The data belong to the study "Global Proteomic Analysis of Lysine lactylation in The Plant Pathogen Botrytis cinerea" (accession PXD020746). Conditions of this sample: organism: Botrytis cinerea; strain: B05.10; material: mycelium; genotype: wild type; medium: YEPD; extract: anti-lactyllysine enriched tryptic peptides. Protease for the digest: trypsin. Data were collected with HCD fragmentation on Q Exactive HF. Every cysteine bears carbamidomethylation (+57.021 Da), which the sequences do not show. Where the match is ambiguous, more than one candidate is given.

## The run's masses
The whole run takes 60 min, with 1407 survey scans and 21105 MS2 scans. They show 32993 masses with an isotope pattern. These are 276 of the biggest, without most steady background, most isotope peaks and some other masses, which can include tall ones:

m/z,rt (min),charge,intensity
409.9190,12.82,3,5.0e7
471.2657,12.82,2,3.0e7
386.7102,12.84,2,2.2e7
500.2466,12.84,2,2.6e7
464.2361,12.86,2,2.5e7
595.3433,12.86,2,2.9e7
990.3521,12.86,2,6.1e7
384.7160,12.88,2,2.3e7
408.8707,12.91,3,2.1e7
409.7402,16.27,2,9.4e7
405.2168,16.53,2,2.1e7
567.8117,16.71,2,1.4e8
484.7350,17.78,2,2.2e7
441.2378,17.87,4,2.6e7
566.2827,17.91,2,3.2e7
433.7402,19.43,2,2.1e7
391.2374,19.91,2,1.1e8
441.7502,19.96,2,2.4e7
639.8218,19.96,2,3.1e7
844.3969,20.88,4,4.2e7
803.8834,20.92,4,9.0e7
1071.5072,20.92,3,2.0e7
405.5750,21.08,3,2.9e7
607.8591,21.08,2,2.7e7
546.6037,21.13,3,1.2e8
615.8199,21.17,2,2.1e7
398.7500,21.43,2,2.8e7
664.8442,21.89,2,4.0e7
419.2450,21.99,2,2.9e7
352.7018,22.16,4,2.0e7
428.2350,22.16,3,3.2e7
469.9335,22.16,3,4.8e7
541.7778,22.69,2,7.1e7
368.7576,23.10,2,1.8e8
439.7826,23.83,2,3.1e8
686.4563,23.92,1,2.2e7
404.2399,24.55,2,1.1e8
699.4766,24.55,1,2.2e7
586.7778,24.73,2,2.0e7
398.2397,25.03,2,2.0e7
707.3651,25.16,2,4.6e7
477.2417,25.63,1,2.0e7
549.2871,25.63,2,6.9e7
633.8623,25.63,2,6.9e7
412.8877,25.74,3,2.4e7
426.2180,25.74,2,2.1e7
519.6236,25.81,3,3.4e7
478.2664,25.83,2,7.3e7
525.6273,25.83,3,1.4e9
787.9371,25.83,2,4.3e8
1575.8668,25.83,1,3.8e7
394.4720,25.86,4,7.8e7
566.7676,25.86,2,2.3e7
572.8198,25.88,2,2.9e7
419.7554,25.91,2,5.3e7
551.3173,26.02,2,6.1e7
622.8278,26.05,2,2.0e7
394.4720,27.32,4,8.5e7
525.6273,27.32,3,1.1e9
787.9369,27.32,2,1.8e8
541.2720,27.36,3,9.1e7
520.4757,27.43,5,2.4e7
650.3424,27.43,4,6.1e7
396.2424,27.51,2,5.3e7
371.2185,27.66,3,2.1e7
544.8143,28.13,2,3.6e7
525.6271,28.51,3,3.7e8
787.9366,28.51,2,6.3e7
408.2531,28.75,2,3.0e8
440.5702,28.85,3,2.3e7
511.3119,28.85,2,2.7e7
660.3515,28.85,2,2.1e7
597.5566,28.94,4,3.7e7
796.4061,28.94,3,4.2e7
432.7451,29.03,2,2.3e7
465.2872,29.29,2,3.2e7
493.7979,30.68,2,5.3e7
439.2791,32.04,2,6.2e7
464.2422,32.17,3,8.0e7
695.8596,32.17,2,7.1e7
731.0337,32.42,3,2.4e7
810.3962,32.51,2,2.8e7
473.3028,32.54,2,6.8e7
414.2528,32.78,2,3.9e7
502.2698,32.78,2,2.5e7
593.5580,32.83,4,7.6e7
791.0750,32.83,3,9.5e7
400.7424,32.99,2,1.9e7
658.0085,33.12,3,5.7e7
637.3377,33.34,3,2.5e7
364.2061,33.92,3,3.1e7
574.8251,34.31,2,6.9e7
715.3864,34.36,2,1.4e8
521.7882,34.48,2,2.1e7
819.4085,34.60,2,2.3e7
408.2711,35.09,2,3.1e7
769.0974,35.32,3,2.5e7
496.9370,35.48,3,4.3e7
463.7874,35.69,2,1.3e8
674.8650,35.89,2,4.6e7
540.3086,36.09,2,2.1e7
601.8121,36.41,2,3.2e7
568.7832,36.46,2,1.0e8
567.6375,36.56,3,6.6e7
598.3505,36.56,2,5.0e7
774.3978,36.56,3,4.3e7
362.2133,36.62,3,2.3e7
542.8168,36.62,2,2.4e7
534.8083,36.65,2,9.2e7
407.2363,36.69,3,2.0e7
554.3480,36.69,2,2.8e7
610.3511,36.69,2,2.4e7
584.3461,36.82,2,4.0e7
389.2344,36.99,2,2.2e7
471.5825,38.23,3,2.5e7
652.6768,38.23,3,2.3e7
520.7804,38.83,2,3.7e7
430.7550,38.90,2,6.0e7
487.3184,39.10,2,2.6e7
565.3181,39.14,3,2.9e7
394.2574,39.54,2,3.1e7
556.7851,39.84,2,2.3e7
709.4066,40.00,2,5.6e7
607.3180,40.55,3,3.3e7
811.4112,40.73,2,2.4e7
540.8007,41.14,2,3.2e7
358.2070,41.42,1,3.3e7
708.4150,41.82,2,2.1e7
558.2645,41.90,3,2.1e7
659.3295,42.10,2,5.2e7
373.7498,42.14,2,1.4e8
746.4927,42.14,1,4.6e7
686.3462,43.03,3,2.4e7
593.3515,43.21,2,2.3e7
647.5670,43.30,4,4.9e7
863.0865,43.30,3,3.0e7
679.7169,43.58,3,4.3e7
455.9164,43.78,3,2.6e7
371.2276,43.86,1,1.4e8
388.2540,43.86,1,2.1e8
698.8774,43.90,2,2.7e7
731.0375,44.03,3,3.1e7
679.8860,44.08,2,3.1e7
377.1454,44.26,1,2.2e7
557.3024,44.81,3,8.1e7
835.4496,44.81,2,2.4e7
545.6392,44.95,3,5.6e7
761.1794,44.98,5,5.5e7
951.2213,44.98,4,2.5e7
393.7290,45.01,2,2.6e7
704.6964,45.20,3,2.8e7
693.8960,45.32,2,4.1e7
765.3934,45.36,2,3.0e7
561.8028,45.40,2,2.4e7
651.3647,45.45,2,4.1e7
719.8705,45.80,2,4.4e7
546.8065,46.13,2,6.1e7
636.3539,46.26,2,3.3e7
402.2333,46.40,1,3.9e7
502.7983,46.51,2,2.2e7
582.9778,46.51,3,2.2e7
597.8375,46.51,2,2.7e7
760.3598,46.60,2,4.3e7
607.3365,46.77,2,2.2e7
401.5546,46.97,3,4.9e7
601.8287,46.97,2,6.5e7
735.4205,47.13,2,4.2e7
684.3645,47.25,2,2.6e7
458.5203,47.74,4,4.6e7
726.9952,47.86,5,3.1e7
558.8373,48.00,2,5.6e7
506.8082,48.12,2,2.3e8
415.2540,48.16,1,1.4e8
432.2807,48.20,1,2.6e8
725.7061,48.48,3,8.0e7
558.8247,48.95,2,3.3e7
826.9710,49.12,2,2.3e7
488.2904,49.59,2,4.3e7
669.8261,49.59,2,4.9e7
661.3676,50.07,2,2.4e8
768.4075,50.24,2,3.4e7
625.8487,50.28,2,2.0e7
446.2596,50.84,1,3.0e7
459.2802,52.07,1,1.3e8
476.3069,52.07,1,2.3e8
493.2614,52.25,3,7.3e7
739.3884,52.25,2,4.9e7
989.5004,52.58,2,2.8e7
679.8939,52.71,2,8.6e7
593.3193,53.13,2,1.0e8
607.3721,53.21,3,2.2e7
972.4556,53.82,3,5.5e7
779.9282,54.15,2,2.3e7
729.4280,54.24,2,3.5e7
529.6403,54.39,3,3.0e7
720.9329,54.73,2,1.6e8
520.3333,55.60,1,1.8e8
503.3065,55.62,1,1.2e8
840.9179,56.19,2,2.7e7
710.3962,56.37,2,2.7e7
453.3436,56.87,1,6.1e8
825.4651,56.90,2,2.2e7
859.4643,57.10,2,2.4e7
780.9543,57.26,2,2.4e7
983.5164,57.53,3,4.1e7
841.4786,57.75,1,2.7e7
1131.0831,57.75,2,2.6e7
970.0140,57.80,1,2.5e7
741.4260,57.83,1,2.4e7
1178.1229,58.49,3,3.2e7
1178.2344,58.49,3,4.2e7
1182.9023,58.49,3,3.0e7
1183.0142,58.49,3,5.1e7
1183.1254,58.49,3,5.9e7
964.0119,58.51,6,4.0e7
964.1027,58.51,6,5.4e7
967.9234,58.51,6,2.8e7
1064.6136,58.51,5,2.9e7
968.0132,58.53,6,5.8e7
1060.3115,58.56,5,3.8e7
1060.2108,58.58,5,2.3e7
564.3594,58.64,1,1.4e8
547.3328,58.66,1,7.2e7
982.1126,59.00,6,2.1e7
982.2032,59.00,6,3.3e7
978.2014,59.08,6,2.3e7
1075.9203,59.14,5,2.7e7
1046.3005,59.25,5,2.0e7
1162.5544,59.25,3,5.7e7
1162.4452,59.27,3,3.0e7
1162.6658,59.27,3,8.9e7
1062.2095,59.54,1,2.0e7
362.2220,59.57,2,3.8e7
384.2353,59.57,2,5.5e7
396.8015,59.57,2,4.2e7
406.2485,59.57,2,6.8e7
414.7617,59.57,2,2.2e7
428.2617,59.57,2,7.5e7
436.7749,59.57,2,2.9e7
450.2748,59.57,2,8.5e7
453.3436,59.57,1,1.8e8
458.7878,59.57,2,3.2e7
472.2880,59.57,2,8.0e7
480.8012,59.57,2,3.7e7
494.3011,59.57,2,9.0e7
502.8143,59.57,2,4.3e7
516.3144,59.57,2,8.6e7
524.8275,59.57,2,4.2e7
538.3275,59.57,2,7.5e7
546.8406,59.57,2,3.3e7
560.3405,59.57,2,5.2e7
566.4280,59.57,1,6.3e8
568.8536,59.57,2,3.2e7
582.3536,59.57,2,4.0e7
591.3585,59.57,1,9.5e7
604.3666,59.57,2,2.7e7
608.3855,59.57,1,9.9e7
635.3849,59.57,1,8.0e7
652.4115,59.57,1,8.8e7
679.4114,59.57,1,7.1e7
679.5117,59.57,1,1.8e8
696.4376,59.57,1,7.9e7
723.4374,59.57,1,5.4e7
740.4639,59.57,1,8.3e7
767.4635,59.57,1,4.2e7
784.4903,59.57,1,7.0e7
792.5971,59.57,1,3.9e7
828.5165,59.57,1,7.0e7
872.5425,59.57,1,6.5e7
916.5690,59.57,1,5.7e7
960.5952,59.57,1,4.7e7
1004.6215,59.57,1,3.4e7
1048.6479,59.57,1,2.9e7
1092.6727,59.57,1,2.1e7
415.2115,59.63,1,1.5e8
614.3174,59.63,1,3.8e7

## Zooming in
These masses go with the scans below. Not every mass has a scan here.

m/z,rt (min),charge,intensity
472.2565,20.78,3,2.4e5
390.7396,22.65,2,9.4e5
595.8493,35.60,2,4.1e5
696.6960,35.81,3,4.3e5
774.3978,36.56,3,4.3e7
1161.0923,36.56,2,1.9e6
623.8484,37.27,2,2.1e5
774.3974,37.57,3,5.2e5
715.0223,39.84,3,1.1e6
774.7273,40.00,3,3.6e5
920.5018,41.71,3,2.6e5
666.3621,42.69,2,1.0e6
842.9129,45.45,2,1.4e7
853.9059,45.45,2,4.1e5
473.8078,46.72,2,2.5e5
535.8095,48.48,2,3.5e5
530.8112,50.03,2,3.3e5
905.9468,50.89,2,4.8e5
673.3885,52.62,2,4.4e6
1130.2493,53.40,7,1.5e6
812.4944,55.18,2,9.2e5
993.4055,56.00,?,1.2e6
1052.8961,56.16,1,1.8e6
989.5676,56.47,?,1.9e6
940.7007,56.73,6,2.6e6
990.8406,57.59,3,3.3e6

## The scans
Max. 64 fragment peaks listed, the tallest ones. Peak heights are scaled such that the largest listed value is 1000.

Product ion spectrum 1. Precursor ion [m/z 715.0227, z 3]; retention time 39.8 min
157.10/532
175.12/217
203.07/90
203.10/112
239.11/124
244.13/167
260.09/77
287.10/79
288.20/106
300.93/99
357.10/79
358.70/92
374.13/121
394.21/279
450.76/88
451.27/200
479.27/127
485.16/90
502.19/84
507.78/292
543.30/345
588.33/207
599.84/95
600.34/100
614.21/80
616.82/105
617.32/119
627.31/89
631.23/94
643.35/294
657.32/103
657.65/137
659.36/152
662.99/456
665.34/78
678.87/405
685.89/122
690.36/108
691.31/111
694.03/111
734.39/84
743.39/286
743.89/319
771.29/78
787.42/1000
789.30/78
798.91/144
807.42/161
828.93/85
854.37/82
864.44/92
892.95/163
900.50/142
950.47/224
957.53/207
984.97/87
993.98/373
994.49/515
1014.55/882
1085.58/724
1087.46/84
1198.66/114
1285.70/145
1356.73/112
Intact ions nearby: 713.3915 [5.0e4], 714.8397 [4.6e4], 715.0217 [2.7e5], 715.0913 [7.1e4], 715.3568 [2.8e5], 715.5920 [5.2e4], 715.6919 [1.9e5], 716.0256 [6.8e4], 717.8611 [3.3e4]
Peptide call: GVSN(+0.98)GNQEASIAGGIAGAHYIR
Confidence: near certain, 99%
Ions assigned:
b2: 157.10
y1: 175.12
int. SN(+0.98): 203.07
b3: 244.13
int. SN(+0.98)G: 260.09
int. N(+0.98)GN: 287.10
y2: 288.20
y6 2+: 358.70
int. SN(+0.98)GN: 374.13
y7 2+: 394.21
y8 2+: 450.76
y3: 451.27
y9 2+: 479.27
y10 2+: 507.78
y11 2+: 543.30
y4: 588.33
y12 2+: 599.84
y12 2+ isotope: 600.34
y13 2+: 643.35
y5: 659.36
y20 3+: 662.99
y14 2+: 678.87
y15-H2O 2+: 734.39
y15 2+: 743.39
y15 2+ isotope: 743.89
y7: 787.42
y16-NH3 2+: 798.91
y16 2+: 807.42
y17 2+: 864.44
y18 2+: 892.95
y8: 900.50
y19 2+: 950.47
y9: 957.53
b21 2+: 984.97
y20 2+: 993.98
y20 2+ isotope: 994.49
y10: 1014.55
y11: 1085.58
y12: 1198.66
y13: 1285.70
y14: 1356.73

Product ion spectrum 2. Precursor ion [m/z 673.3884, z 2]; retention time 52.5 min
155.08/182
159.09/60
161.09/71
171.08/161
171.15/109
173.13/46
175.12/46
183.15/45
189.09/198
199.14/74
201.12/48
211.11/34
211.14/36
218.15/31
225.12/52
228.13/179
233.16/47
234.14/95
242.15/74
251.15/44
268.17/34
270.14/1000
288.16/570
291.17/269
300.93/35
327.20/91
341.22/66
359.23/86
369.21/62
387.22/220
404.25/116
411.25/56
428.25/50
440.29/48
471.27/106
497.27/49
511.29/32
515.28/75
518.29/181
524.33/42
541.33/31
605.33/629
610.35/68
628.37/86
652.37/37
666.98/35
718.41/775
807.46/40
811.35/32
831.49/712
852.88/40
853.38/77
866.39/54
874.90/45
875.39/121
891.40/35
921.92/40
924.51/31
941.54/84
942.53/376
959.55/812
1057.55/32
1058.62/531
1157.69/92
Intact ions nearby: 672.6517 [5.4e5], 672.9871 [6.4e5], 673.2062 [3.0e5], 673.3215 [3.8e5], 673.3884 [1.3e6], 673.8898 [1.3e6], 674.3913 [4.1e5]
Peptide call: STVVQLLSNIGSK
Confidence: near certain, 99%
Ions assigned:
a2: 161.09
b2-H2O: 171.08
int. VV-CO: 171.15
int. TV-CO: 173.13
b2: 189.09
int. VV: 199.14
int. TV: 201.12
int. VQ: 228.13
y2: 234.14
int. QL: 242.15
b3-H2O: 270.14
b3: 288.16
y3: 291.17
int. VVQ: 327.20
int. VQL: 341.22
a4: 359.23
b4-H2O: 369.21
b4: 387.22
y4: 404.25
int. TVVQ: 428.25
int. VVQL: 440.29
y9-H2O 2+: 471.27
b5-H2O: 497.27
b5: 515.28
y5: 518.29
y6: 605.33
b6-H2O: 610.35
b6: 628.37
y7: 718.41
y8: 831.49
b9-H2O: 924.51
y9-H2O: 941.54
b9: 942.53
y9: 959.55
y10: 1058.62
y11: 1157.69

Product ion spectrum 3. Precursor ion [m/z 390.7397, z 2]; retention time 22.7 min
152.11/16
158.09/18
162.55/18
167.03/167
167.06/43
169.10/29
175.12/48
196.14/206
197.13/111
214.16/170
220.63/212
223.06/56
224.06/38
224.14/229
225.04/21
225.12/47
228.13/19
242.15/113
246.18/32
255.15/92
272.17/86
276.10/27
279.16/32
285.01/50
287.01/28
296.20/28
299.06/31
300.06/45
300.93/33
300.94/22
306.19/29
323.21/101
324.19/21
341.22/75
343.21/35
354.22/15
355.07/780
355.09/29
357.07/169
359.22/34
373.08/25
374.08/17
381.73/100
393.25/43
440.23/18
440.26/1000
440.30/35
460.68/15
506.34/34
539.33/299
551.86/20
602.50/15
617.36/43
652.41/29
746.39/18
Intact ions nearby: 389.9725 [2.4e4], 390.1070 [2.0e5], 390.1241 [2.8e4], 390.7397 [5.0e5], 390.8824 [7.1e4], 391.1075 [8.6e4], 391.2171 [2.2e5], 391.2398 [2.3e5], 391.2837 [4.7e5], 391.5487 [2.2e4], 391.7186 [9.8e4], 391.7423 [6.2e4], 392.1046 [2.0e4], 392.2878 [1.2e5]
Peptide call: QLVPAPR
Confidence: near certain, 99%
Ions assigned:
y1-NH3: 158.09
int. PA: 169.10
y1: 175.12
int. VP: 197.13
a2: 214.16
y4 2+: 220.63
b2-H2O: 224.14
b2-NH3: 225.12
b2: 242.15
y2-NH3: 255.15
y2: 272.17
b3-H2O: 323.21
b3-NH3: 324.19
b3: 341.22
y3: 343.21
p-H2O 2+: 381.73
y4: 440.26
y5: 539.33
y6: 652.41

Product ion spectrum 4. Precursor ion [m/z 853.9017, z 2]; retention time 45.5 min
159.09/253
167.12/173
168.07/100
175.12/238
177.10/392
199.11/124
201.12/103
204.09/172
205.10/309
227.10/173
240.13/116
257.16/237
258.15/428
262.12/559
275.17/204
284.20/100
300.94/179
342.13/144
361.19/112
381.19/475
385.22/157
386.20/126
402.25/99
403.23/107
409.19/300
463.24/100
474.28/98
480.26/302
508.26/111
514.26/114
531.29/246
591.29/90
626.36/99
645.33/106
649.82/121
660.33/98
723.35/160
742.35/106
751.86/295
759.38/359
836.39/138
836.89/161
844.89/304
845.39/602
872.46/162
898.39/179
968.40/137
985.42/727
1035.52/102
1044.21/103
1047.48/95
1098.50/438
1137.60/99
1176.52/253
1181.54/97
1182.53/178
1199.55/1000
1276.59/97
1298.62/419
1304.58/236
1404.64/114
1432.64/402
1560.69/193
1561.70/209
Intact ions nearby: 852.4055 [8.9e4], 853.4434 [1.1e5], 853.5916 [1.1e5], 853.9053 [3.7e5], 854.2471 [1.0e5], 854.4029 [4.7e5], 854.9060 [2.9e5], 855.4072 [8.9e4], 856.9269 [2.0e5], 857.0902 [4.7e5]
Peptide call: GFGFVTLSSEEQQQK + a sodium ion in place of a proton (+21.982 Da) (site open)
Confidence: very likely, 90%
Ions assigned:
a2: 177.10
int. VT: 201.12
b2: 205.10
y2-H2O: 257.16
y2-NH3: 258.15
b3: 262.12
y2: 275.17
a4: 381.19
y3-H2O: 385.22
y3-NH3: 386.20
y3: 403.23
b4: 409.19
a5: 480.26
b5: 508.26
y4-NH3: 514.26
y4: 531.29
b6-H2O: 591.29
y11 2+: 649.82
y5: 660.33
y12 2+: 723.35
y13 2+: 751.86
p-H2O 2+: 844.89
p-NH3 2+: 845.39
y7: 898.39
y8-NH3: 968.40
y8: 985.42
b10: 1047.48
y9: 1098.50
b11: 1176.52
y10-H2O: 1181.54
y10-NH3: 1182.53
y10: 1199.55
y11: 1298.62
b12: 1304.58
a13: 1404.64
b13: 1432.64
b14: 1560.69
b14 isotope: 1561.70

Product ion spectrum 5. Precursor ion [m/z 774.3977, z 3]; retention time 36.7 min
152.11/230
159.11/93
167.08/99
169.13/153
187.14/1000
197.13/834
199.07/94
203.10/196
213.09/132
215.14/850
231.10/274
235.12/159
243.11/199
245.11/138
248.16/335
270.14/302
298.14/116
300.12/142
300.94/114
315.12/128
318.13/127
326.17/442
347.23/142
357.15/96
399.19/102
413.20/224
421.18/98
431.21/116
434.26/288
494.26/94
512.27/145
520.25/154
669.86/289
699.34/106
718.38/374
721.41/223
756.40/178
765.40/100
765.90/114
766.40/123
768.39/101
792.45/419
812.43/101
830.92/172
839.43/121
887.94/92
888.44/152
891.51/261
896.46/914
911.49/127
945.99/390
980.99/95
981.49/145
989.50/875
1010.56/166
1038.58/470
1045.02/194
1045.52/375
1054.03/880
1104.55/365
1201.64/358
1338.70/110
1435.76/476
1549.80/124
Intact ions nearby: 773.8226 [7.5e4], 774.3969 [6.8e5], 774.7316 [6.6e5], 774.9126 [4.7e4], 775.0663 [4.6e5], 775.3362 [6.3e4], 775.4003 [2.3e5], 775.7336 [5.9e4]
Peptide call: LTESVNQNPHYFVASTVSVTK
Confidence: near certain, 99%
Ions assigned:
a2: 187.14
b2-H2O: 197.13
int. TE-CO: 203.10
int. TE-H2O: 213.09
b2: 215.14
int. TE: 231.10
int. PH: 235.12
int. NQ: 243.11
y2: 248.16
int. TES-H2O: 300.12
int. TES: 318.13
b3-H2O: 326.17
y3: 347.23
int. NQN: 357.15
b4-H2O: 413.20
b4: 431.21
y4: 434.26
b5-H2O: 512.27
y12 2+: 669.86
y13 2+: 718.38
y7: 721.41
y14-H2O 2+: 766.40
p-H2O 3+: 768.39
y8: 792.45
y15-NH3 2+: 830.92
y15 2+: 839.43
y16-NH3 2+: 887.94
y16-NH3 2+ isotope: 888.44
y9: 891.51
y16 2+: 896.46
y17 2+: 945.99
y18-NH3 2+: 980.99
y18-NH3 2+ isotope: 981.49
y18 2+: 989.50
y10: 1038.58
y19-H2O 2+: 1045.02
y19-NH3 2+: 1045.52
y19 2+: 1054.03
y20 2+: 1104.55
y11: 1201.64
y12: 1338.70
y13: 1435.76
y14: 1549.80

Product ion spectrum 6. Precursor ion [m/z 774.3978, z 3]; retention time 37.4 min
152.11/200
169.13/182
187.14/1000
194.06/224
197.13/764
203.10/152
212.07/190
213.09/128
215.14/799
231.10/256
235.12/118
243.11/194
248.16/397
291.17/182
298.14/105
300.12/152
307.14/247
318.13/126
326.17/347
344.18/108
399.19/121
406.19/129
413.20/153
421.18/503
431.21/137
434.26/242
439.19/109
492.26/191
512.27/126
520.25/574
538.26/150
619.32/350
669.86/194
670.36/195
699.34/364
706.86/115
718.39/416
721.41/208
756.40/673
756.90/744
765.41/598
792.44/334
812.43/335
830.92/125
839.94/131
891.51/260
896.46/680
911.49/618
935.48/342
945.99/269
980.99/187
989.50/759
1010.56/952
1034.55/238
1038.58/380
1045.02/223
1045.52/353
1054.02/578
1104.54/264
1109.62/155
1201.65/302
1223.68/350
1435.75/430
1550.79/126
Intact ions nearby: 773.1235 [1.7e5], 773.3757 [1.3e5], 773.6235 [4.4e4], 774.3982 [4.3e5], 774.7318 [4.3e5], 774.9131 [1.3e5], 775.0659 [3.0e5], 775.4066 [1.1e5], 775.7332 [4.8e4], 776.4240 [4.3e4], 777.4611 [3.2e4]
Same precursor as scan 5. Shared peaks include that scan's y12 2+, y13, y13 2+, y16 2+, y17 2+, y18 2+, y19 2+ and y20 2+.
Peptide call: LTESVNQNPHYFVASTVSVTK
Confidence: near certain, 99%
Ions assigned:
a2: 187.14
b2-H2O: 197.13
int. TE-CO: 203.10
int. TE-H2O: 213.09
b2: 215.14
int. TE: 231.10
int. PH: 235.12
int. NQ: 243.11
y2: 248.16
int. TES-H2O: 300.12
int. TES: 318.13
b3-H2O: 326.17
b3: 344.18
b4-H2O: 413.20
b4: 431.21
y4: 434.26
b5-H2O: 512.27
y12 2+: 669.86
y12 2+ isotope: 670.36
y13 2+: 718.39
y7: 721.41
y8: 792.44
y15-NH3 2+: 830.92
y9: 891.51
y16 2+: 896.46
y17 2+: 945.99
y18-NH3 2+: 980.99
y18 2+: 989.50
y10: 1038.58
y19-H2O 2+: 1045.02
y19-NH3 2+: 1045.52
y19 2+: 1054.02
y20 2+: 1104.54
y11: 1201.65
y13: 1435.75

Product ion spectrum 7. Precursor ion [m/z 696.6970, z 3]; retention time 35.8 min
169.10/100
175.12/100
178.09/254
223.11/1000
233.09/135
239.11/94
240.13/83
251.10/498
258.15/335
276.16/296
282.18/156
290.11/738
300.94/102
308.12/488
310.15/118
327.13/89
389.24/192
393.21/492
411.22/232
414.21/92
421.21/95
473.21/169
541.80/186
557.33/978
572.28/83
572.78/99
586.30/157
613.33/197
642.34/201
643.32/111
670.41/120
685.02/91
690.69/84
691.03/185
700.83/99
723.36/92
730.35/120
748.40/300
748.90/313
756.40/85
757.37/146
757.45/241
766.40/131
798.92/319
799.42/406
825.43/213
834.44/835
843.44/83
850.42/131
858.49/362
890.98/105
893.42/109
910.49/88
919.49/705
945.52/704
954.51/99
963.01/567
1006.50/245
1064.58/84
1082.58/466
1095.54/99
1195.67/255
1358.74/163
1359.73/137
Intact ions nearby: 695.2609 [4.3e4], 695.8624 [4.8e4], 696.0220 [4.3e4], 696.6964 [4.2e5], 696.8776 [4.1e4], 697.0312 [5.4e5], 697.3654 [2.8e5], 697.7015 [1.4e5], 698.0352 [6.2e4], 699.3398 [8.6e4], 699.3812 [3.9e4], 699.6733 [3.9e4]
Peptide call: YSGIATHYIHSTSLPALEK
Confidence: near certain, 99%
Ions assigned:
int. PA: 169.10
a2: 223.11
b2-H2O: 233.09
int. TH: 239.11
b2: 251.10
y2-H2O: 258.15
y2: 276.16
int. LPA: 282.18
b3-H2O: 290.11
b3: 308.12
int. ATH: 310.15
y3: 389.24
a4: 393.21
int. PALE: 411.22
int. HYI: 414.21
b4: 421.21
int. ATHY: 473.21
y10 2+: 541.80
y5: 557.33
b10 2+: 572.28
b10 2+ isotope: 572.78
y17 3+: 613.33
y18 3+: 642.34
y6: 670.41
p-H2O 3+: 690.69
p-H2O 3+ isotope: 691.03
b13-H2O 2+: 700.83
b7: 730.35
y13 2+: 748.40
y13 2+ isotope: 748.90
b14-H2O 2+: 757.37
y7: 757.45
y14 2+: 798.92
y14 2+ isotope: 799.42
y15-H2O 2+: 825.43
y15 2+: 834.44
b16 2+: 850.42
y8: 858.49
y16 2+: 890.98
b8: 893.42
y17-H2O 2+: 910.49
y17 2+: 919.49
y9: 945.52
y18-NH3 2+: 954.51
y18 2+: 963.01
b9: 1006.50
y10-H2O: 1064.58
y10: 1082.58
y11: 1195.67
y12: 1358.74

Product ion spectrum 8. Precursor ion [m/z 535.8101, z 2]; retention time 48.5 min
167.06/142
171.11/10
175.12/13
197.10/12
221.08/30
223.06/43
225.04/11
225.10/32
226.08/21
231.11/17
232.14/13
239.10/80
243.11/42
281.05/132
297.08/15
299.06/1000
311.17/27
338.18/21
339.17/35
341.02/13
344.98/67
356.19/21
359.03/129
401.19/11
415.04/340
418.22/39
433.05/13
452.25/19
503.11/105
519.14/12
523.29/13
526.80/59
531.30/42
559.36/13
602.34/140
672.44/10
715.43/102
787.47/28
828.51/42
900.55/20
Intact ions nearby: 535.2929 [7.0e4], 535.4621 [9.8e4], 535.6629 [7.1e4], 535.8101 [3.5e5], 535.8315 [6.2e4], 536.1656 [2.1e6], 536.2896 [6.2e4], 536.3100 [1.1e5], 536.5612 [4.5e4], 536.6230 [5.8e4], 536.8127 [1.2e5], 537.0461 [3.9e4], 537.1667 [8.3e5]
Peptide call: QNIIAIWGR
Confidence: near certain, 99%
Ions assigned:
y1: 175.12
b2-H2O: 225.10
b2-NH3: 226.08
y2: 232.14
b2: 243.11
b3-H2O: 338.18
b3-NH3: 339.17
b3: 356.19
y3-NH3: 401.19
y3: 418.22
b4-NH3: 452.25
b5-NH3: 523.29
p-H2O 2+: 526.80
y4: 531.30
y5: 602.34
y6: 715.43
y7: 828.51

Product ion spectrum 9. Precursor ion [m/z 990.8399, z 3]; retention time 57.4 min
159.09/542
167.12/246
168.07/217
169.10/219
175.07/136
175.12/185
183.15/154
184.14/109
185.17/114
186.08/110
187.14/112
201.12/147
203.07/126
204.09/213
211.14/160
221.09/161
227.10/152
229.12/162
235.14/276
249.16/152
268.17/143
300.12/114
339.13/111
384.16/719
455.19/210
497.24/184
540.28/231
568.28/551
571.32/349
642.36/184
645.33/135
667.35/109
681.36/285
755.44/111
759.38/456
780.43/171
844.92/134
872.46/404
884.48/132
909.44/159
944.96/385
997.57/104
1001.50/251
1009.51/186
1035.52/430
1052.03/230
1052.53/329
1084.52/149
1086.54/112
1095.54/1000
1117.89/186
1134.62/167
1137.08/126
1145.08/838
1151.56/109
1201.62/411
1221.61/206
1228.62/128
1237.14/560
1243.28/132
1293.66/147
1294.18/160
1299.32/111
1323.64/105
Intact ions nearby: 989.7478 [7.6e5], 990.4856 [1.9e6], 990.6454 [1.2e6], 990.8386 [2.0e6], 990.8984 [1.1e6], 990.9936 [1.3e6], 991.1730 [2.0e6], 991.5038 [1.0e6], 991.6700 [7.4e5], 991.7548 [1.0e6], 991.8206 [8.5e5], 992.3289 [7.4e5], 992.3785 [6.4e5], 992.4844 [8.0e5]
Peptide call: GYYIAIVSTIAETDSNHHLELAPGLER selected as M+1
Confidence: near certain, 99%
Ions assigned:
int. AP: 169.10
int. DS-CO: 175.07
y1: 175.12
int. DS: 203.07
b2: 221.09
int. PGL: 268.17
b3: 384.16
b4: 497.24
a5: 540.28
b5: 568.28
y5: 571.32
y6: 642.36
b6: 681.36
y7: 755.44
b7: 780.43
y15 2+: 844.92
y8: 884.48
y16 2+: 909.44
y17 2+: 944.96
y9: 997.57
y18 2+: 1001.50
y19 2+: 1052.03
y19 2+ isotope: 1052.53
y20-H2O 2+: 1086.54
y20 2+: 1095.54
y10: 1134.62
y21 2+: 1145.08
y22 2+: 1201.62
y23-NH3 2+: 1228.62
y23 2+: 1237.14

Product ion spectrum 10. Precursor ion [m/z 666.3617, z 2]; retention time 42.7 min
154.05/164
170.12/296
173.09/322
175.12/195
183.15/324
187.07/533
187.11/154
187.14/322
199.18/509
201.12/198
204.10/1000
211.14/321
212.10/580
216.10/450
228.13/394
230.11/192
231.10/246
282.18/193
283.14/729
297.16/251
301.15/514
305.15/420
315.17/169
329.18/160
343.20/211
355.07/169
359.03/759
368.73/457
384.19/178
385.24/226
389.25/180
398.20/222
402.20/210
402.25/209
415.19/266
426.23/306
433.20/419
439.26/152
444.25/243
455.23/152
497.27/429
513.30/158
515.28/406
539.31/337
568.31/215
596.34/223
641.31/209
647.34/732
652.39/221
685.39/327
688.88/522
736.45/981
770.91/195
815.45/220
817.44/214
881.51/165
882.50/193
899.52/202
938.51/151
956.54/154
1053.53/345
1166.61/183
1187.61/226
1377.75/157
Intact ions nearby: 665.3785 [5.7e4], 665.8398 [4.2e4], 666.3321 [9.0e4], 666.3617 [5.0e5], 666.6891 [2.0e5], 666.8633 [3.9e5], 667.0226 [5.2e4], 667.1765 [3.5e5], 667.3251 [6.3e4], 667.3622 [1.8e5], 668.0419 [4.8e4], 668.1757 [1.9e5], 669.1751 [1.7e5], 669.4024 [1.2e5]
Peptide call: VSQSLGLK(+86.04)GATAN
Confidence: very likely, 90%
Ions assigned:
y2-NH3: 187.07
b2: 187.11
y2: 204.10
int. GAT-H2O: 212.10
int. GAT: 230.11
b3-H2O: 297.16
int. GATA: 301.15
y3: 305.15
b3: 315.17
int. QSL: 329.18
int. K(+86.04)GA: 343.20
b4-H2O: 384.19
int. GLK(+86.04): 385.24
b4: 402.20
y5-H2O: 415.19
y5: 433.20
int. K(+86.04)GAT: 444.25
b5-H2O: 497.27
b5: 515.28
y6: 647.34
b7: 685.39
y8: 817.44
b8-H2O: 881.51
b8-NH3: 882.50
b8: 899.52
b9: 956.54

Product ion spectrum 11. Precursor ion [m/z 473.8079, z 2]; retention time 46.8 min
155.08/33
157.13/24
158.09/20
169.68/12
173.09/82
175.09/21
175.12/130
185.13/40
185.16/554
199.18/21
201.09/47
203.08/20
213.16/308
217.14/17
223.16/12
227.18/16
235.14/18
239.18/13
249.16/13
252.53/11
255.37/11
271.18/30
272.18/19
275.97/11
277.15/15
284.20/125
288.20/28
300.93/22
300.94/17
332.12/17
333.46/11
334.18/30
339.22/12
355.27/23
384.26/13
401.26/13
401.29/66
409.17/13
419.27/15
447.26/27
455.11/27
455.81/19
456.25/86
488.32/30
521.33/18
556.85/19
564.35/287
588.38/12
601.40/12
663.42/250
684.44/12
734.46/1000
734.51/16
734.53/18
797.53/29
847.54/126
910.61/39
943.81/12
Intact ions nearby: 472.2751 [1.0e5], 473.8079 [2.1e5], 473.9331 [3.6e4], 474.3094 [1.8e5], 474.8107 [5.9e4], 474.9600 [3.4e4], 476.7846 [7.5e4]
Peptide call: VLAVYLIR
Confidence: near certain, 99%
Ions assigned:
int. LA-CO: 157.13
y1-NH3: 158.09
y1: 175.12
int. LA: 185.13
a2: 185.16
int. LI-CO: 199.18
b2: 213.16
int. LI: 227.18
int. YL-CO: 249.16
y2-NH3: 271.18
int. YL: 277.15
b3: 284.20
y2: 288.20
int. AVY: 334.18
y3-NH3: 384.26
y3: 401.29
int. LAVY: 447.26
y4: 564.35
y5: 663.42
y6: 734.46
y7: 847.54

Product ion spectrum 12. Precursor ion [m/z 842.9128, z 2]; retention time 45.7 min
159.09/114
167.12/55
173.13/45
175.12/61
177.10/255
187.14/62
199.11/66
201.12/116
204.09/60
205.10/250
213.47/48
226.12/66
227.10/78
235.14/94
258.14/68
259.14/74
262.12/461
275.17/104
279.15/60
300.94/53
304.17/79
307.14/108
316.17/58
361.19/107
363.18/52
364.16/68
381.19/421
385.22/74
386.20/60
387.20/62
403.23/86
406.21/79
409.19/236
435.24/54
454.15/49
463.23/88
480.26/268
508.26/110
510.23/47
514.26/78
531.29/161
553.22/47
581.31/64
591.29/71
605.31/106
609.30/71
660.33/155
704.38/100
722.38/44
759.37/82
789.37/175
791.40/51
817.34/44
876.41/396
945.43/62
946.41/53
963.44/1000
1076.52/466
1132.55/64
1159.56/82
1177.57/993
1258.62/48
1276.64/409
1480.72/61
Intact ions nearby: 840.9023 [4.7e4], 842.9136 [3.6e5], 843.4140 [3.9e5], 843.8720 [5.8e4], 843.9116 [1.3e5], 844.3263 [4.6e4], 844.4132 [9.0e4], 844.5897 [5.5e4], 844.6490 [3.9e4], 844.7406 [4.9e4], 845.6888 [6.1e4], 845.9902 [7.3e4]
Compared with scan 4, this peptide measures about 21.98 Da lighter. Shared peaks include scan 4's b2, b3, b4, b5, y2, y3, y4 and y5. Moved by the same mass: scan 4's y7 to 876.41, y8 to 963.44, y9 to 1076.52, y10 to 1177.57, y11 to 1276.64.
Peptide call: GFGFVTLSSEEQQQK
Confidence: near certain, 99%
Ions assigned:
int. VT-CO: 173.13
a2: 177.10
int. VT: 201.12
b2: 205.10
y2-NH3: 258.14
b3: 262.12
y2: 275.17
int. GFV: 304.17
a4: 381.19
y3-H2O: 385.22
y3-NH3: 386.20
y3: 403.23
b4: 409.19
a5: 480.26
b5: 508.26
y4-NH3: 514.26
y4: 531.29
a6: 581.31
b6-H2O: 591.29
b6: 609.30
y5: 660.33
b7-H2O: 704.38
b7: 722.38
y6: 789.37
b8-H2O: 791.40
y7: 876.41
y8-H2O: 945.43
y8-NH3: 946.41
y8: 963.44
y9: 1076.52
y10-H2O: 1159.56
y10: 1177.57
y11-H2O: 1258.62
y11: 1276.64
y13: 1480.72

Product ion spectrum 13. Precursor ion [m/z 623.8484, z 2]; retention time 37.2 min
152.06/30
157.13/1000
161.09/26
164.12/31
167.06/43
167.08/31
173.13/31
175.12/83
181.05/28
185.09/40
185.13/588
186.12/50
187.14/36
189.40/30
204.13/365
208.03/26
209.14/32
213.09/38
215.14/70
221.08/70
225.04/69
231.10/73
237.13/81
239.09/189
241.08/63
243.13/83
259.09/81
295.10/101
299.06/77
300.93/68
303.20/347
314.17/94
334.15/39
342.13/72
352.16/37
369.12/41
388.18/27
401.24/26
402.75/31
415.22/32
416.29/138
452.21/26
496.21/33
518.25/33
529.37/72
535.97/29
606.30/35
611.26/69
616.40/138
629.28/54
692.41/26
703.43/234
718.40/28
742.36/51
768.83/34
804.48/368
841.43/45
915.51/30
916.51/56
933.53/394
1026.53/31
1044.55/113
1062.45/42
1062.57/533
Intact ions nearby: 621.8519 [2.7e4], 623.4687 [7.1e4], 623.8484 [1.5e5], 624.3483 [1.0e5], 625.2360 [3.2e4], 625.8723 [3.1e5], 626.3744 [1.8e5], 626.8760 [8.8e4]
Peptide call: ALEETSSLIVGK
Confidence: near certain, 99%
Ions assigned:
a2: 157.13
b2: 185.13
y2-H2O: 186.12
y2: 204.13
int. ET-H2O: 213.09
int. LE-CO: 215.14
int. ET: 231.10
int. EE-H2O: 241.08
int. LE: 243.13
int. EE: 259.09
y3: 303.20
b3: 314.17
int. SSLI: 401.24
y8 2+: 402.75
y4: 416.29
y5: 529.37
y6: 616.40
y7: 703.43
y8: 804.48
y9-H2O: 915.51
y9: 933.53
y10-H2O: 1044.55
y10: 1062.57

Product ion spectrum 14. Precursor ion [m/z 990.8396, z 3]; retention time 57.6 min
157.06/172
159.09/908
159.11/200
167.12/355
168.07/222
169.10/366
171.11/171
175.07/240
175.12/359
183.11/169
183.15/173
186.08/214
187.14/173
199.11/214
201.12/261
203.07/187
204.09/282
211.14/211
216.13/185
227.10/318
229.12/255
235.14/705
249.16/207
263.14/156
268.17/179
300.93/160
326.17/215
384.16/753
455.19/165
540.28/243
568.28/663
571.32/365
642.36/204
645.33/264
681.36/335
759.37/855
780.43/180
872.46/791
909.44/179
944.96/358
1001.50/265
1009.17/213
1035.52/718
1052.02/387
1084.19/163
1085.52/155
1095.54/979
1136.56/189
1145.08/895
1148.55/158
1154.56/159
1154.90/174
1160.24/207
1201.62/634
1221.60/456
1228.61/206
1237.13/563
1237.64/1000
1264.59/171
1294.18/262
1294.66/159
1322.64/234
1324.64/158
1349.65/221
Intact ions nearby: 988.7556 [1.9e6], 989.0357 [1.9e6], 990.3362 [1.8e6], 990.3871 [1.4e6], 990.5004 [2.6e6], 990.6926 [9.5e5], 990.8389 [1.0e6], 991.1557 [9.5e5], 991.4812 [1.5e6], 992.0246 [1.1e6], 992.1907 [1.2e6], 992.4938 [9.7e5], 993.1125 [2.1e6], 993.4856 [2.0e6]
Peptide call: GYYIAIVSTIAETDSNHHLELAPGLER selected as M+1
Confidence: very likely, 90%
Ions assigned:
y1: 175.12
int. PGL: 268.17
b3: 384.16
a5: 540.28
b5: 568.28
y5: 571.32
y6: 642.36
b6: 681.36
b7: 780.43
y16 2+: 909.44
y17 2+: 944.96
y18 2+: 1001.50
y19 2+: 1052.02
y20 2+: 1095.54
y21-NH3 2+: 1136.56
y21 2+: 1145.08
y22 2+: 1201.62
y23-NH3 2+: 1228.61
y23 2+: 1237.13
y23 2+ isotope: 1237.64

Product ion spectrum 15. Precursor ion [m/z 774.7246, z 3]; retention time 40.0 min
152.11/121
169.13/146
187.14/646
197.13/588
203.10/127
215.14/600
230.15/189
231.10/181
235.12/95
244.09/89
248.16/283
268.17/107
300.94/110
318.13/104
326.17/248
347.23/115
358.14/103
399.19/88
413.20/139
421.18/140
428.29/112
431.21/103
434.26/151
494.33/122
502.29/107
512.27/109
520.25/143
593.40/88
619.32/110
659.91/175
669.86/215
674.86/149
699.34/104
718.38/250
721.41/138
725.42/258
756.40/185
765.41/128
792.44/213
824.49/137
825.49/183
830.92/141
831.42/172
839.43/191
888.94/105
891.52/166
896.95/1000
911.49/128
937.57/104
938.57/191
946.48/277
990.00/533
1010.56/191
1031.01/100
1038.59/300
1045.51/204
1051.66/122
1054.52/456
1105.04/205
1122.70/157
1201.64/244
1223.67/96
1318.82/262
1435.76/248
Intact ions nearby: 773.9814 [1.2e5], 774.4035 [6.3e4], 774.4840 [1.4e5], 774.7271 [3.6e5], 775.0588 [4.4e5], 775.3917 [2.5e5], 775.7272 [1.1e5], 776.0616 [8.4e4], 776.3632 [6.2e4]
Against scan 6, the neutral mass is about 0.98 Da heavier. Shared peaks include scan 6's y7, y8, y9, y10, y11, y12 2+, y13 and y13 2+. Shifted by that mass, divided by the ion's charge: that scan's y16 2+ to 896.95, y17 2+ to 946.48, y18 2+ to 990.00, y19 2+ to 1054.52, y20 2+ to 1105.04.
Peptide call: LTESVN(+0.98)QNPHYFVASTVSVTK
Confidence: very likely, 90%
Alternatives: LTESVNQN(+0.98)PHYFVASTVSVTK - long shot, 10%
Ions assigned (top candidate):
a2: 187.14
b2-H2O: 197.13
int. TE-CO: 203.10
b2: 215.14
y2-H2O: 230.15
int. TE: 231.10
int. PH: 235.12
int. N(+0.98)Q: 244.09
y2: 248.16
int. TES: 318.13
b3-H2O: 326.17
y3: 347.23
int. N(+0.98)QN: 358.14
b4-H2O: 413.20
b4: 431.21
y4: 434.26
b5-H2O: 512.27
y12 2+: 669.86
y13 2+: 718.38
y7: 721.41
y8: 792.44
y15-NH3 2+: 830.92
y15-NH3 2+ isotope: 831.42
y15 2+: 839.43
y9: 891.52
y16 2+: 896.95
y17 2+: 946.48
y18 2+: 990.00
y10: 1038.59
y19-H2O 2+: 1045.51
y19 2+: 1054.52
y20 2+: 1105.04
y11: 1201.64
y13: 1435.76

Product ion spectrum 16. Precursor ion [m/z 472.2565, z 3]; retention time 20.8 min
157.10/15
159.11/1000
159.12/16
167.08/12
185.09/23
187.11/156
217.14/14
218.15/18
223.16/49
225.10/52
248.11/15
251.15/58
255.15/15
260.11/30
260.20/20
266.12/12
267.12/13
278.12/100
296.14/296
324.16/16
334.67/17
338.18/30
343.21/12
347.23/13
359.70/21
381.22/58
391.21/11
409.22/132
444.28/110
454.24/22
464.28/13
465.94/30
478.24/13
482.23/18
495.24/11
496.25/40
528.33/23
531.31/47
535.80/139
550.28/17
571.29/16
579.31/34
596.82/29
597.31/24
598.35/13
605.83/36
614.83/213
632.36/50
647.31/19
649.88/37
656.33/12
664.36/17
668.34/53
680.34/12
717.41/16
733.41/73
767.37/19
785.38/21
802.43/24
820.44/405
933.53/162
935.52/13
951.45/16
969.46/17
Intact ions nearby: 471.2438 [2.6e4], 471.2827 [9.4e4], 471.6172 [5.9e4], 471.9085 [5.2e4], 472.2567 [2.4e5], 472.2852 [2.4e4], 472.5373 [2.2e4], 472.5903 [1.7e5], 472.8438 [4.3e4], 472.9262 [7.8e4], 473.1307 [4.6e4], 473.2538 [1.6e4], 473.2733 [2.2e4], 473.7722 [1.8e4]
Peptide call: SVASHISTTSPSIK
Confidence: near certain, 99%
Ions assigned:
int. SP-CO: 157.10
a2: 159.11
int. SP-H2O: 167.08
int. SP: 185.09
b2: 187.11
int. HI-CO: 223.16
int. SH: 225.10
int. HI: 251.15
y2: 260.20
int. ASH-H2O: 278.12
int. ASH: 296.14
int. SHI: 338.18
y3: 347.23
int. ASHI: 409.22
y4: 444.28
a5: 454.24
b5: 482.23
y5: 531.31
y10 2+: 535.80
y11 2+: 579.31
y12-H2O 2+: 605.83
y12 2+: 614.83
y6: 632.36
y13 2+: 664.36
y7: 733.41
y8-H2O: 802.43
y8: 820.44
y9: 933.53

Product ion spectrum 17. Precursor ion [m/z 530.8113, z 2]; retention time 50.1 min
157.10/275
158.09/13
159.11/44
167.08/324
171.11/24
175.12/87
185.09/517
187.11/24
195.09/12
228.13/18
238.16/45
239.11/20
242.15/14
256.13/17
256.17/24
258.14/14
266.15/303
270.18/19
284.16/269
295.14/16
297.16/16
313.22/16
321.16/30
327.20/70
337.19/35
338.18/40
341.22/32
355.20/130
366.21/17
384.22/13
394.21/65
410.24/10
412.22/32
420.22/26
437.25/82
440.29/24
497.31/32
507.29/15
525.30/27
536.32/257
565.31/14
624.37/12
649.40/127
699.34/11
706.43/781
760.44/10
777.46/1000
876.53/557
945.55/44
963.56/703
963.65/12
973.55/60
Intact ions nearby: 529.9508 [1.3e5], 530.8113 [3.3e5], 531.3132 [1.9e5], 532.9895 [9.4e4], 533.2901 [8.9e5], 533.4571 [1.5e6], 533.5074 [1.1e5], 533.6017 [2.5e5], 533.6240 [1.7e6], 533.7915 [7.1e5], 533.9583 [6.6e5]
Peptide call: PSVAGIVVYR
Confidence: near certain, 99%
Ions assigned:
a2: 157.10
y1-NH3: 158.09
int. SV-CO: 159.11
b2-H2O: 167.08
int. VA: 171.11
y1: 175.12
b2: 185.09
int. SV: 187.11
int. VAG: 228.13
int. AGI: 242.15
a3: 256.17
int. SVA: 258.14
b3-H2O: 266.15
int. GIV: 270.18
b3: 284.16
y2-NH3: 321.16
a4: 327.20
b4-H2O: 337.19
y2: 338.18
int. VAGI: 341.22
b4: 355.20
a5: 384.22
b5-H2O: 394.21
b5: 412.22
y3-NH3: 420.22
y3: 437.25
a6: 497.31
b6-H2O: 507.29
b6: 525.30
y4: 536.32
b7: 624.37
y5: 649.40
y6: 706.43
y7-NH3: 760.44
y7: 777.46
y8: 876.53
y9-H2O: 945.55
y9: 963.56

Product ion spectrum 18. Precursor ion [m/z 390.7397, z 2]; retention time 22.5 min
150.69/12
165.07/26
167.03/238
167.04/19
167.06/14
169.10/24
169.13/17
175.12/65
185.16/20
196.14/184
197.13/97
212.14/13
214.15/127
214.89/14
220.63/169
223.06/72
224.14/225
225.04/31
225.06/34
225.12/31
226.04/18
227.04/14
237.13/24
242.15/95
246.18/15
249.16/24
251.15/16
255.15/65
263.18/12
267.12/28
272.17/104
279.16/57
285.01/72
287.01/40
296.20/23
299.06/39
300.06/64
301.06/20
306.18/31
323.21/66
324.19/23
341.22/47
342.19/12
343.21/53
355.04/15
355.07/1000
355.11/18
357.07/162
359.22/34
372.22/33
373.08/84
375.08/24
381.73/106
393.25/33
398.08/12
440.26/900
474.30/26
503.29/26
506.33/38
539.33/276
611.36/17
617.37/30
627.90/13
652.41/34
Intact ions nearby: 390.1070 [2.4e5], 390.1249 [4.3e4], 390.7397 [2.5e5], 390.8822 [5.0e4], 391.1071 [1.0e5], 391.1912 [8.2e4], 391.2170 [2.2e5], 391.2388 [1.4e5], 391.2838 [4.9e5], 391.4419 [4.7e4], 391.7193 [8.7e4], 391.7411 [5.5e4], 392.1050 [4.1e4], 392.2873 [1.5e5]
Same precursor as scan 3 and at about the same time. The peaks in common include that scan's b3, y1, y2, y3, y4, y4 2+, y5 and y6.
Peptide call: QLVPAPR
Confidence: near certain, 99%
Ions assigned:
int. PA: 169.10
int. VP-CO: 169.13
y1: 175.12
int. VP: 197.13
a2: 214.15
y4 2+: 220.63
b2-H2O: 224.14
b2-NH3: 225.12
b2: 242.15
y2-NH3: 255.15
y2: 272.17
b3-H2O: 323.21
b3-NH3: 324.19
b3: 341.22
y3: 343.21
p-H2O 2+: 381.73
y4: 440.26
y5: 539.33
y6: 652.41

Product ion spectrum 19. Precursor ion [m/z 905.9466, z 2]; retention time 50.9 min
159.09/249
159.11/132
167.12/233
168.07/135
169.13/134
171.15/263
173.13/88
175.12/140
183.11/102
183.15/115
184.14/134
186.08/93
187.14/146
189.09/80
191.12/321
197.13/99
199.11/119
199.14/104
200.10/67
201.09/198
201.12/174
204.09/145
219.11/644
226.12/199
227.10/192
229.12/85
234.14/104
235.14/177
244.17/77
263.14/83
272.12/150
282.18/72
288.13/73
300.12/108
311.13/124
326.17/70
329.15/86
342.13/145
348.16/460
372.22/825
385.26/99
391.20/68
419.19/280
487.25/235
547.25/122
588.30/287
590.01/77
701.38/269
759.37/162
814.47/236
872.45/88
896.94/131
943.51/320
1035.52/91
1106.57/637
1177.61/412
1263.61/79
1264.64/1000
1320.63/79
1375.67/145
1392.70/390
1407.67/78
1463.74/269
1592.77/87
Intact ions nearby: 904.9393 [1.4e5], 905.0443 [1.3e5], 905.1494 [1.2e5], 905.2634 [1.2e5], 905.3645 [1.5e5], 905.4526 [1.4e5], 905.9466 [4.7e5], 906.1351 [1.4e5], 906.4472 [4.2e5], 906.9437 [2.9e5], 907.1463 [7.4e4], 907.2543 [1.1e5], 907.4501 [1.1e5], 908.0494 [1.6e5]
Peptide call: FAEAQSAYELLTDPQK
Confidence: near certain, 99%
Ions assigned:
a2: 191.12
int. AQ: 200.10
int. AE: 201.09
b2: 219.11
int. PQ: 226.12
int. AEA: 272.12
int. EAQ-H2O: 311.13
int. EAQ: 329.15
b3: 348.16
y3: 372.22
a4: 391.20
b4: 419.19
y4: 487.25
b5: 547.25
y5: 588.30
y6: 701.38
y7: 814.47
p-H2O 2+: 896.94
y8: 943.51
y9: 1106.57
y10: 1177.61
y11: 1264.64
y12-NH3: 1375.67
y12: 1392.70
y13: 1463.74
y14: 1592.77

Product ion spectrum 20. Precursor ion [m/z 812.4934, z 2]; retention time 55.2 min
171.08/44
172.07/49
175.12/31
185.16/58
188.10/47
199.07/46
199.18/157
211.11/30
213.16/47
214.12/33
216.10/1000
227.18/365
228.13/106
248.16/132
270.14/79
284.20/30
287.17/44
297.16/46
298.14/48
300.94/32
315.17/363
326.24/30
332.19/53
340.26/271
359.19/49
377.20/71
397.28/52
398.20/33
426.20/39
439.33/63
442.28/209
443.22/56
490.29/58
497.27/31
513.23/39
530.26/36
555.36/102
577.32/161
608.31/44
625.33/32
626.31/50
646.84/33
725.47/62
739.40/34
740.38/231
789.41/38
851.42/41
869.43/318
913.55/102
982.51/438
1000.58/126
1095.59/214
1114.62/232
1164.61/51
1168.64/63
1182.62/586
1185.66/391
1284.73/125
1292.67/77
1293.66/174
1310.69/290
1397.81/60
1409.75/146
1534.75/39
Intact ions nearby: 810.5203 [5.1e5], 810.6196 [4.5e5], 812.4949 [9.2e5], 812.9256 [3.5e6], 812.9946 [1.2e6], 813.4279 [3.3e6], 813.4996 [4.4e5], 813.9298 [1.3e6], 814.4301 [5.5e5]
Peptide call: LILVANSTSGIIGPIR
Confidence: near certain, 99%
Ions assigned:
y1: 175.12
a2: 199.18
b2: 227.18
int. LVA: 284.20
int. ILV: 326.24
b3: 340.26
int. TSGI: 359.19
int. ILVA: 397.28
b4: 439.33
y4: 442.28
y5: 555.36
y7: 725.47
y9: 913.55
y10: 1000.58
y11: 1114.62
y12-NH3: 1168.64
y12: 1185.66
y13: 1284.73
y14: 1397.81
Probably co-isolated: TNVQSLLEYSLETK, 2+, precursor 812.93. Ions: b2 216.10, y2 248.16, b3 315.17, y3 377.20, b4 443.22, y4 490.29, b5 530.26, y5 577.32, y6 740.38, y7 869.43, y8 982.51, y9 1095.59, y10 1182.62, y11 1310.69, y12 1409.75

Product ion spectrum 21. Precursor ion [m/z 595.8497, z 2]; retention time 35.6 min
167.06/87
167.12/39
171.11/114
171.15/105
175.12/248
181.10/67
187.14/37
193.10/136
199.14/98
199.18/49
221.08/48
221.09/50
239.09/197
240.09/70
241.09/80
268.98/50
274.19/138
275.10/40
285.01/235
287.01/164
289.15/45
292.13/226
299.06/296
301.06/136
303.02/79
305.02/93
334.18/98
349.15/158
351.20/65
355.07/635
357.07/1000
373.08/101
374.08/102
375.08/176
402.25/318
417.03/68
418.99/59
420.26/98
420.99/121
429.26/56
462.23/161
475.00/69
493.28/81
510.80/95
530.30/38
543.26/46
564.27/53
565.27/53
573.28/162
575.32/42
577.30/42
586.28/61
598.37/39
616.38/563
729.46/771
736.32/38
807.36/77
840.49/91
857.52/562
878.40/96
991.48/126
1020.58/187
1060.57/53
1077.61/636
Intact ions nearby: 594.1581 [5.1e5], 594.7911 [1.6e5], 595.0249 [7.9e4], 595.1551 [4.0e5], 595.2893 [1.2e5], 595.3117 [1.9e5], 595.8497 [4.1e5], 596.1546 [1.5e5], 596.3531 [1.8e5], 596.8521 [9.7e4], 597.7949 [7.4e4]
Peptide call: IGYQLK(+86.04)QVR
Confidence: very likely, 90%
Ions assigned:
b2: 171.11
y1: 175.12
int. GY-CO: 193.10
int. GY: 221.09
y2: 274.19
int. YQ: 292.13
b3: 334.18
int. GYQ: 349.15
y3: 402.25
y6 2+: 429.26
b4: 462.23
y7 2+: 510.80
b5: 575.32
y4-H2O: 598.37
y4: 616.38
y5: 729.46
y6-NH3: 840.49
y6: 857.52
y7: 1020.58
y8-NH3: 1060.57
y8: 1077.61

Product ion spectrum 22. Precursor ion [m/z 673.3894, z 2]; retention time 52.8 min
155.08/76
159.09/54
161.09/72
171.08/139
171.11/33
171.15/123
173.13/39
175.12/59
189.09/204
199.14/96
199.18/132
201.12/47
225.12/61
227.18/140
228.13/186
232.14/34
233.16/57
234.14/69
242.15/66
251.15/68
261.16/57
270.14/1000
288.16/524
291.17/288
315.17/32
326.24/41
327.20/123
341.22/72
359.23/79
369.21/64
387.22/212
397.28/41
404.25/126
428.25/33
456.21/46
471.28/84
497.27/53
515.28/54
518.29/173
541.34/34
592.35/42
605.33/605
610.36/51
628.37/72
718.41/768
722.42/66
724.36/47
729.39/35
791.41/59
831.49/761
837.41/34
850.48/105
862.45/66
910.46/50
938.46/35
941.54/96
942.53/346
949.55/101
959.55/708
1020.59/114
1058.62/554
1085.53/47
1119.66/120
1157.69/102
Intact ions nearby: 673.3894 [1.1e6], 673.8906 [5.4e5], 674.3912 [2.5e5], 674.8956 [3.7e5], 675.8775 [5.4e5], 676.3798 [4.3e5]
The same precursor as scan 2 and at about the same time. Recurring here: scan 2's y4, y5, y6, y7, y8, y9, y10 and y11.
Peptide call: STVVQLLSNIGSK
Confidence: near certain, 99%
Ions assigned:
a2: 161.09
b2-H2O: 171.08
int. IG: 171.11
int. VV-CO: 171.15
int. TV-CO: 173.13
b2: 189.09
int. VV: 199.14
int. LL-CO: 199.18
int. TV: 201.12
int. LL: 227.18
int. VQ: 228.13
y2: 234.14
int. QL: 242.15
b3-H2O: 270.14
b3: 288.16
y3: 291.17
int. LSN: 315.17
int. VVQ: 327.20
int. VQL: 341.22
a4: 359.23
b4-H2O: 369.21
b4: 387.22
y4: 404.25
int. TVVQ: 428.25
y9-H2O 2+: 471.28
b5-H2O: 497.27
b5: 515.28
y5: 518.29
y6: 605.33
b6-H2O: 610.36
b6: 628.37
y7: 718.41
y8: 831.49
y9-H2O: 941.54
b9: 942.53
y9: 959.55
y10: 1058.62
y11: 1157.69

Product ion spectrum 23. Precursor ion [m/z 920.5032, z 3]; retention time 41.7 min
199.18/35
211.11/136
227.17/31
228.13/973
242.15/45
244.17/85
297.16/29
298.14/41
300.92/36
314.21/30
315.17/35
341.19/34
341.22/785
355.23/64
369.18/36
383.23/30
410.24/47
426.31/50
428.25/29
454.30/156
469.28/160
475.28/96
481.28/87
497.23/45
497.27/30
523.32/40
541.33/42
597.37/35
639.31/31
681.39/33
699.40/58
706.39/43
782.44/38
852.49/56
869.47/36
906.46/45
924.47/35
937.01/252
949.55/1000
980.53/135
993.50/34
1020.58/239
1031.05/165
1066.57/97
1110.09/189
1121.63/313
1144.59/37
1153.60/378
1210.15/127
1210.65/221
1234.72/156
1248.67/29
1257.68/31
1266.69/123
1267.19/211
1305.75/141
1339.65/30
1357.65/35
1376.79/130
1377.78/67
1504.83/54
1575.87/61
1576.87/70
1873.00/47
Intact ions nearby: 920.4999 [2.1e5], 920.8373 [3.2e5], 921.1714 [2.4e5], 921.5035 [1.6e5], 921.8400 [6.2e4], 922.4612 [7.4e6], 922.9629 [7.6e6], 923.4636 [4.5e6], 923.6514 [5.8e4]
Peptide call: VQLLSSATSPAEAQAALTAPPSAKPQPK
Confidence: near certain, 99%
Ions assigned:
int. LL-CO: 199.18
b2-NH3: 211.11
int. LL: 227.17
b2: 228.13
int. QL: 242.15
y2: 244.17
int. PAE: 298.14
int. LLS: 314.21
b3: 341.22
int. QLL: 355.23
int. PAEA: 369.18
int. LTAP: 383.23
a4: 426.31
b4: 454.30
y4: 469.28
y9 2+: 475.28
int. PPSAK: 481.28
int. PAEAQ: 497.23
b5-H2O: 523.32
b5: 541.33
y5: 597.37
b7-H2O: 681.39
b7: 699.40
b8-H2O: 782.44
y8: 852.49
b9-H2O: 869.47
y19 2+: 937.01
y9: 949.55
y20 2+: 980.53
y10: 1020.58
y21 2+: 1031.05
y22 2+: 1066.57
y23 2+: 1110.09
y11: 1121.63
y24-H2O 2+: 1144.59
y24 2+: 1153.60
y25 2+: 1210.15
y25 2+ isotope: 1210.65
y12: 1234.72
y26-H2O 2+: 1257.68
y26 2+: 1266.69
y26 2+ isotope: 1267.19
y13: 1305.75
y14: 1376.79
y16: 1575.87
y16 isotope: 1576.87

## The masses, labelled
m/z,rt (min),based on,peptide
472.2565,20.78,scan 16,SVASHISTTSPSIK
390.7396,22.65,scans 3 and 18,QLVPAPR
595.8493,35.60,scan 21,IGYQLK(+86.04)QVR
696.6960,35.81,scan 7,YSGIATHYIHSTSLPALEK
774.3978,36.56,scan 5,LTESVNQNPHYFVASTVSVTK
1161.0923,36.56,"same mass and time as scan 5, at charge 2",LTESVNQNPHYFVASTVSVTK
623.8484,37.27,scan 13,ALEETSSLIVGK
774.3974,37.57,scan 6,LTESVNQNPHYFVASTVSVTK
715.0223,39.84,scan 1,GVSN(+0.98)GNQEASIAGGIAGAHYIR
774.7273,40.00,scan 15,LTESVN(+0.98)QNPHYFVASTVSVTK (site uncertain)
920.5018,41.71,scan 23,VQLLSSATSPAEAQAALTAPPSAKPQPK
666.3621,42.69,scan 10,VSQSLGLK(+86.04)GATAN
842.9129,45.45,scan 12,GFGFVTLSSEEQQQK
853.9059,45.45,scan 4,"GFGFVTLSSEEQQQK, carrying a sodium ion in place of a proton (+21.982 Da) at an undetermined site"
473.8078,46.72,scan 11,VLAVYLIR
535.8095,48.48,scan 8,QNIIAIWGR
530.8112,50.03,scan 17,PSVAGIVVYR
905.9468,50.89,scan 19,FAEAQSAYELLTDPQK
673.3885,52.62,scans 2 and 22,STVVQLLSNIGSK
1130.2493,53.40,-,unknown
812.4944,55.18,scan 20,LILVANSTSGIIGPIR
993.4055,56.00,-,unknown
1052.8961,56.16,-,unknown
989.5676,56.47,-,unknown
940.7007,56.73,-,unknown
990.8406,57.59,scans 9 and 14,GYYIAIVSTIAETDSNHHLELAPGLER selected as M+1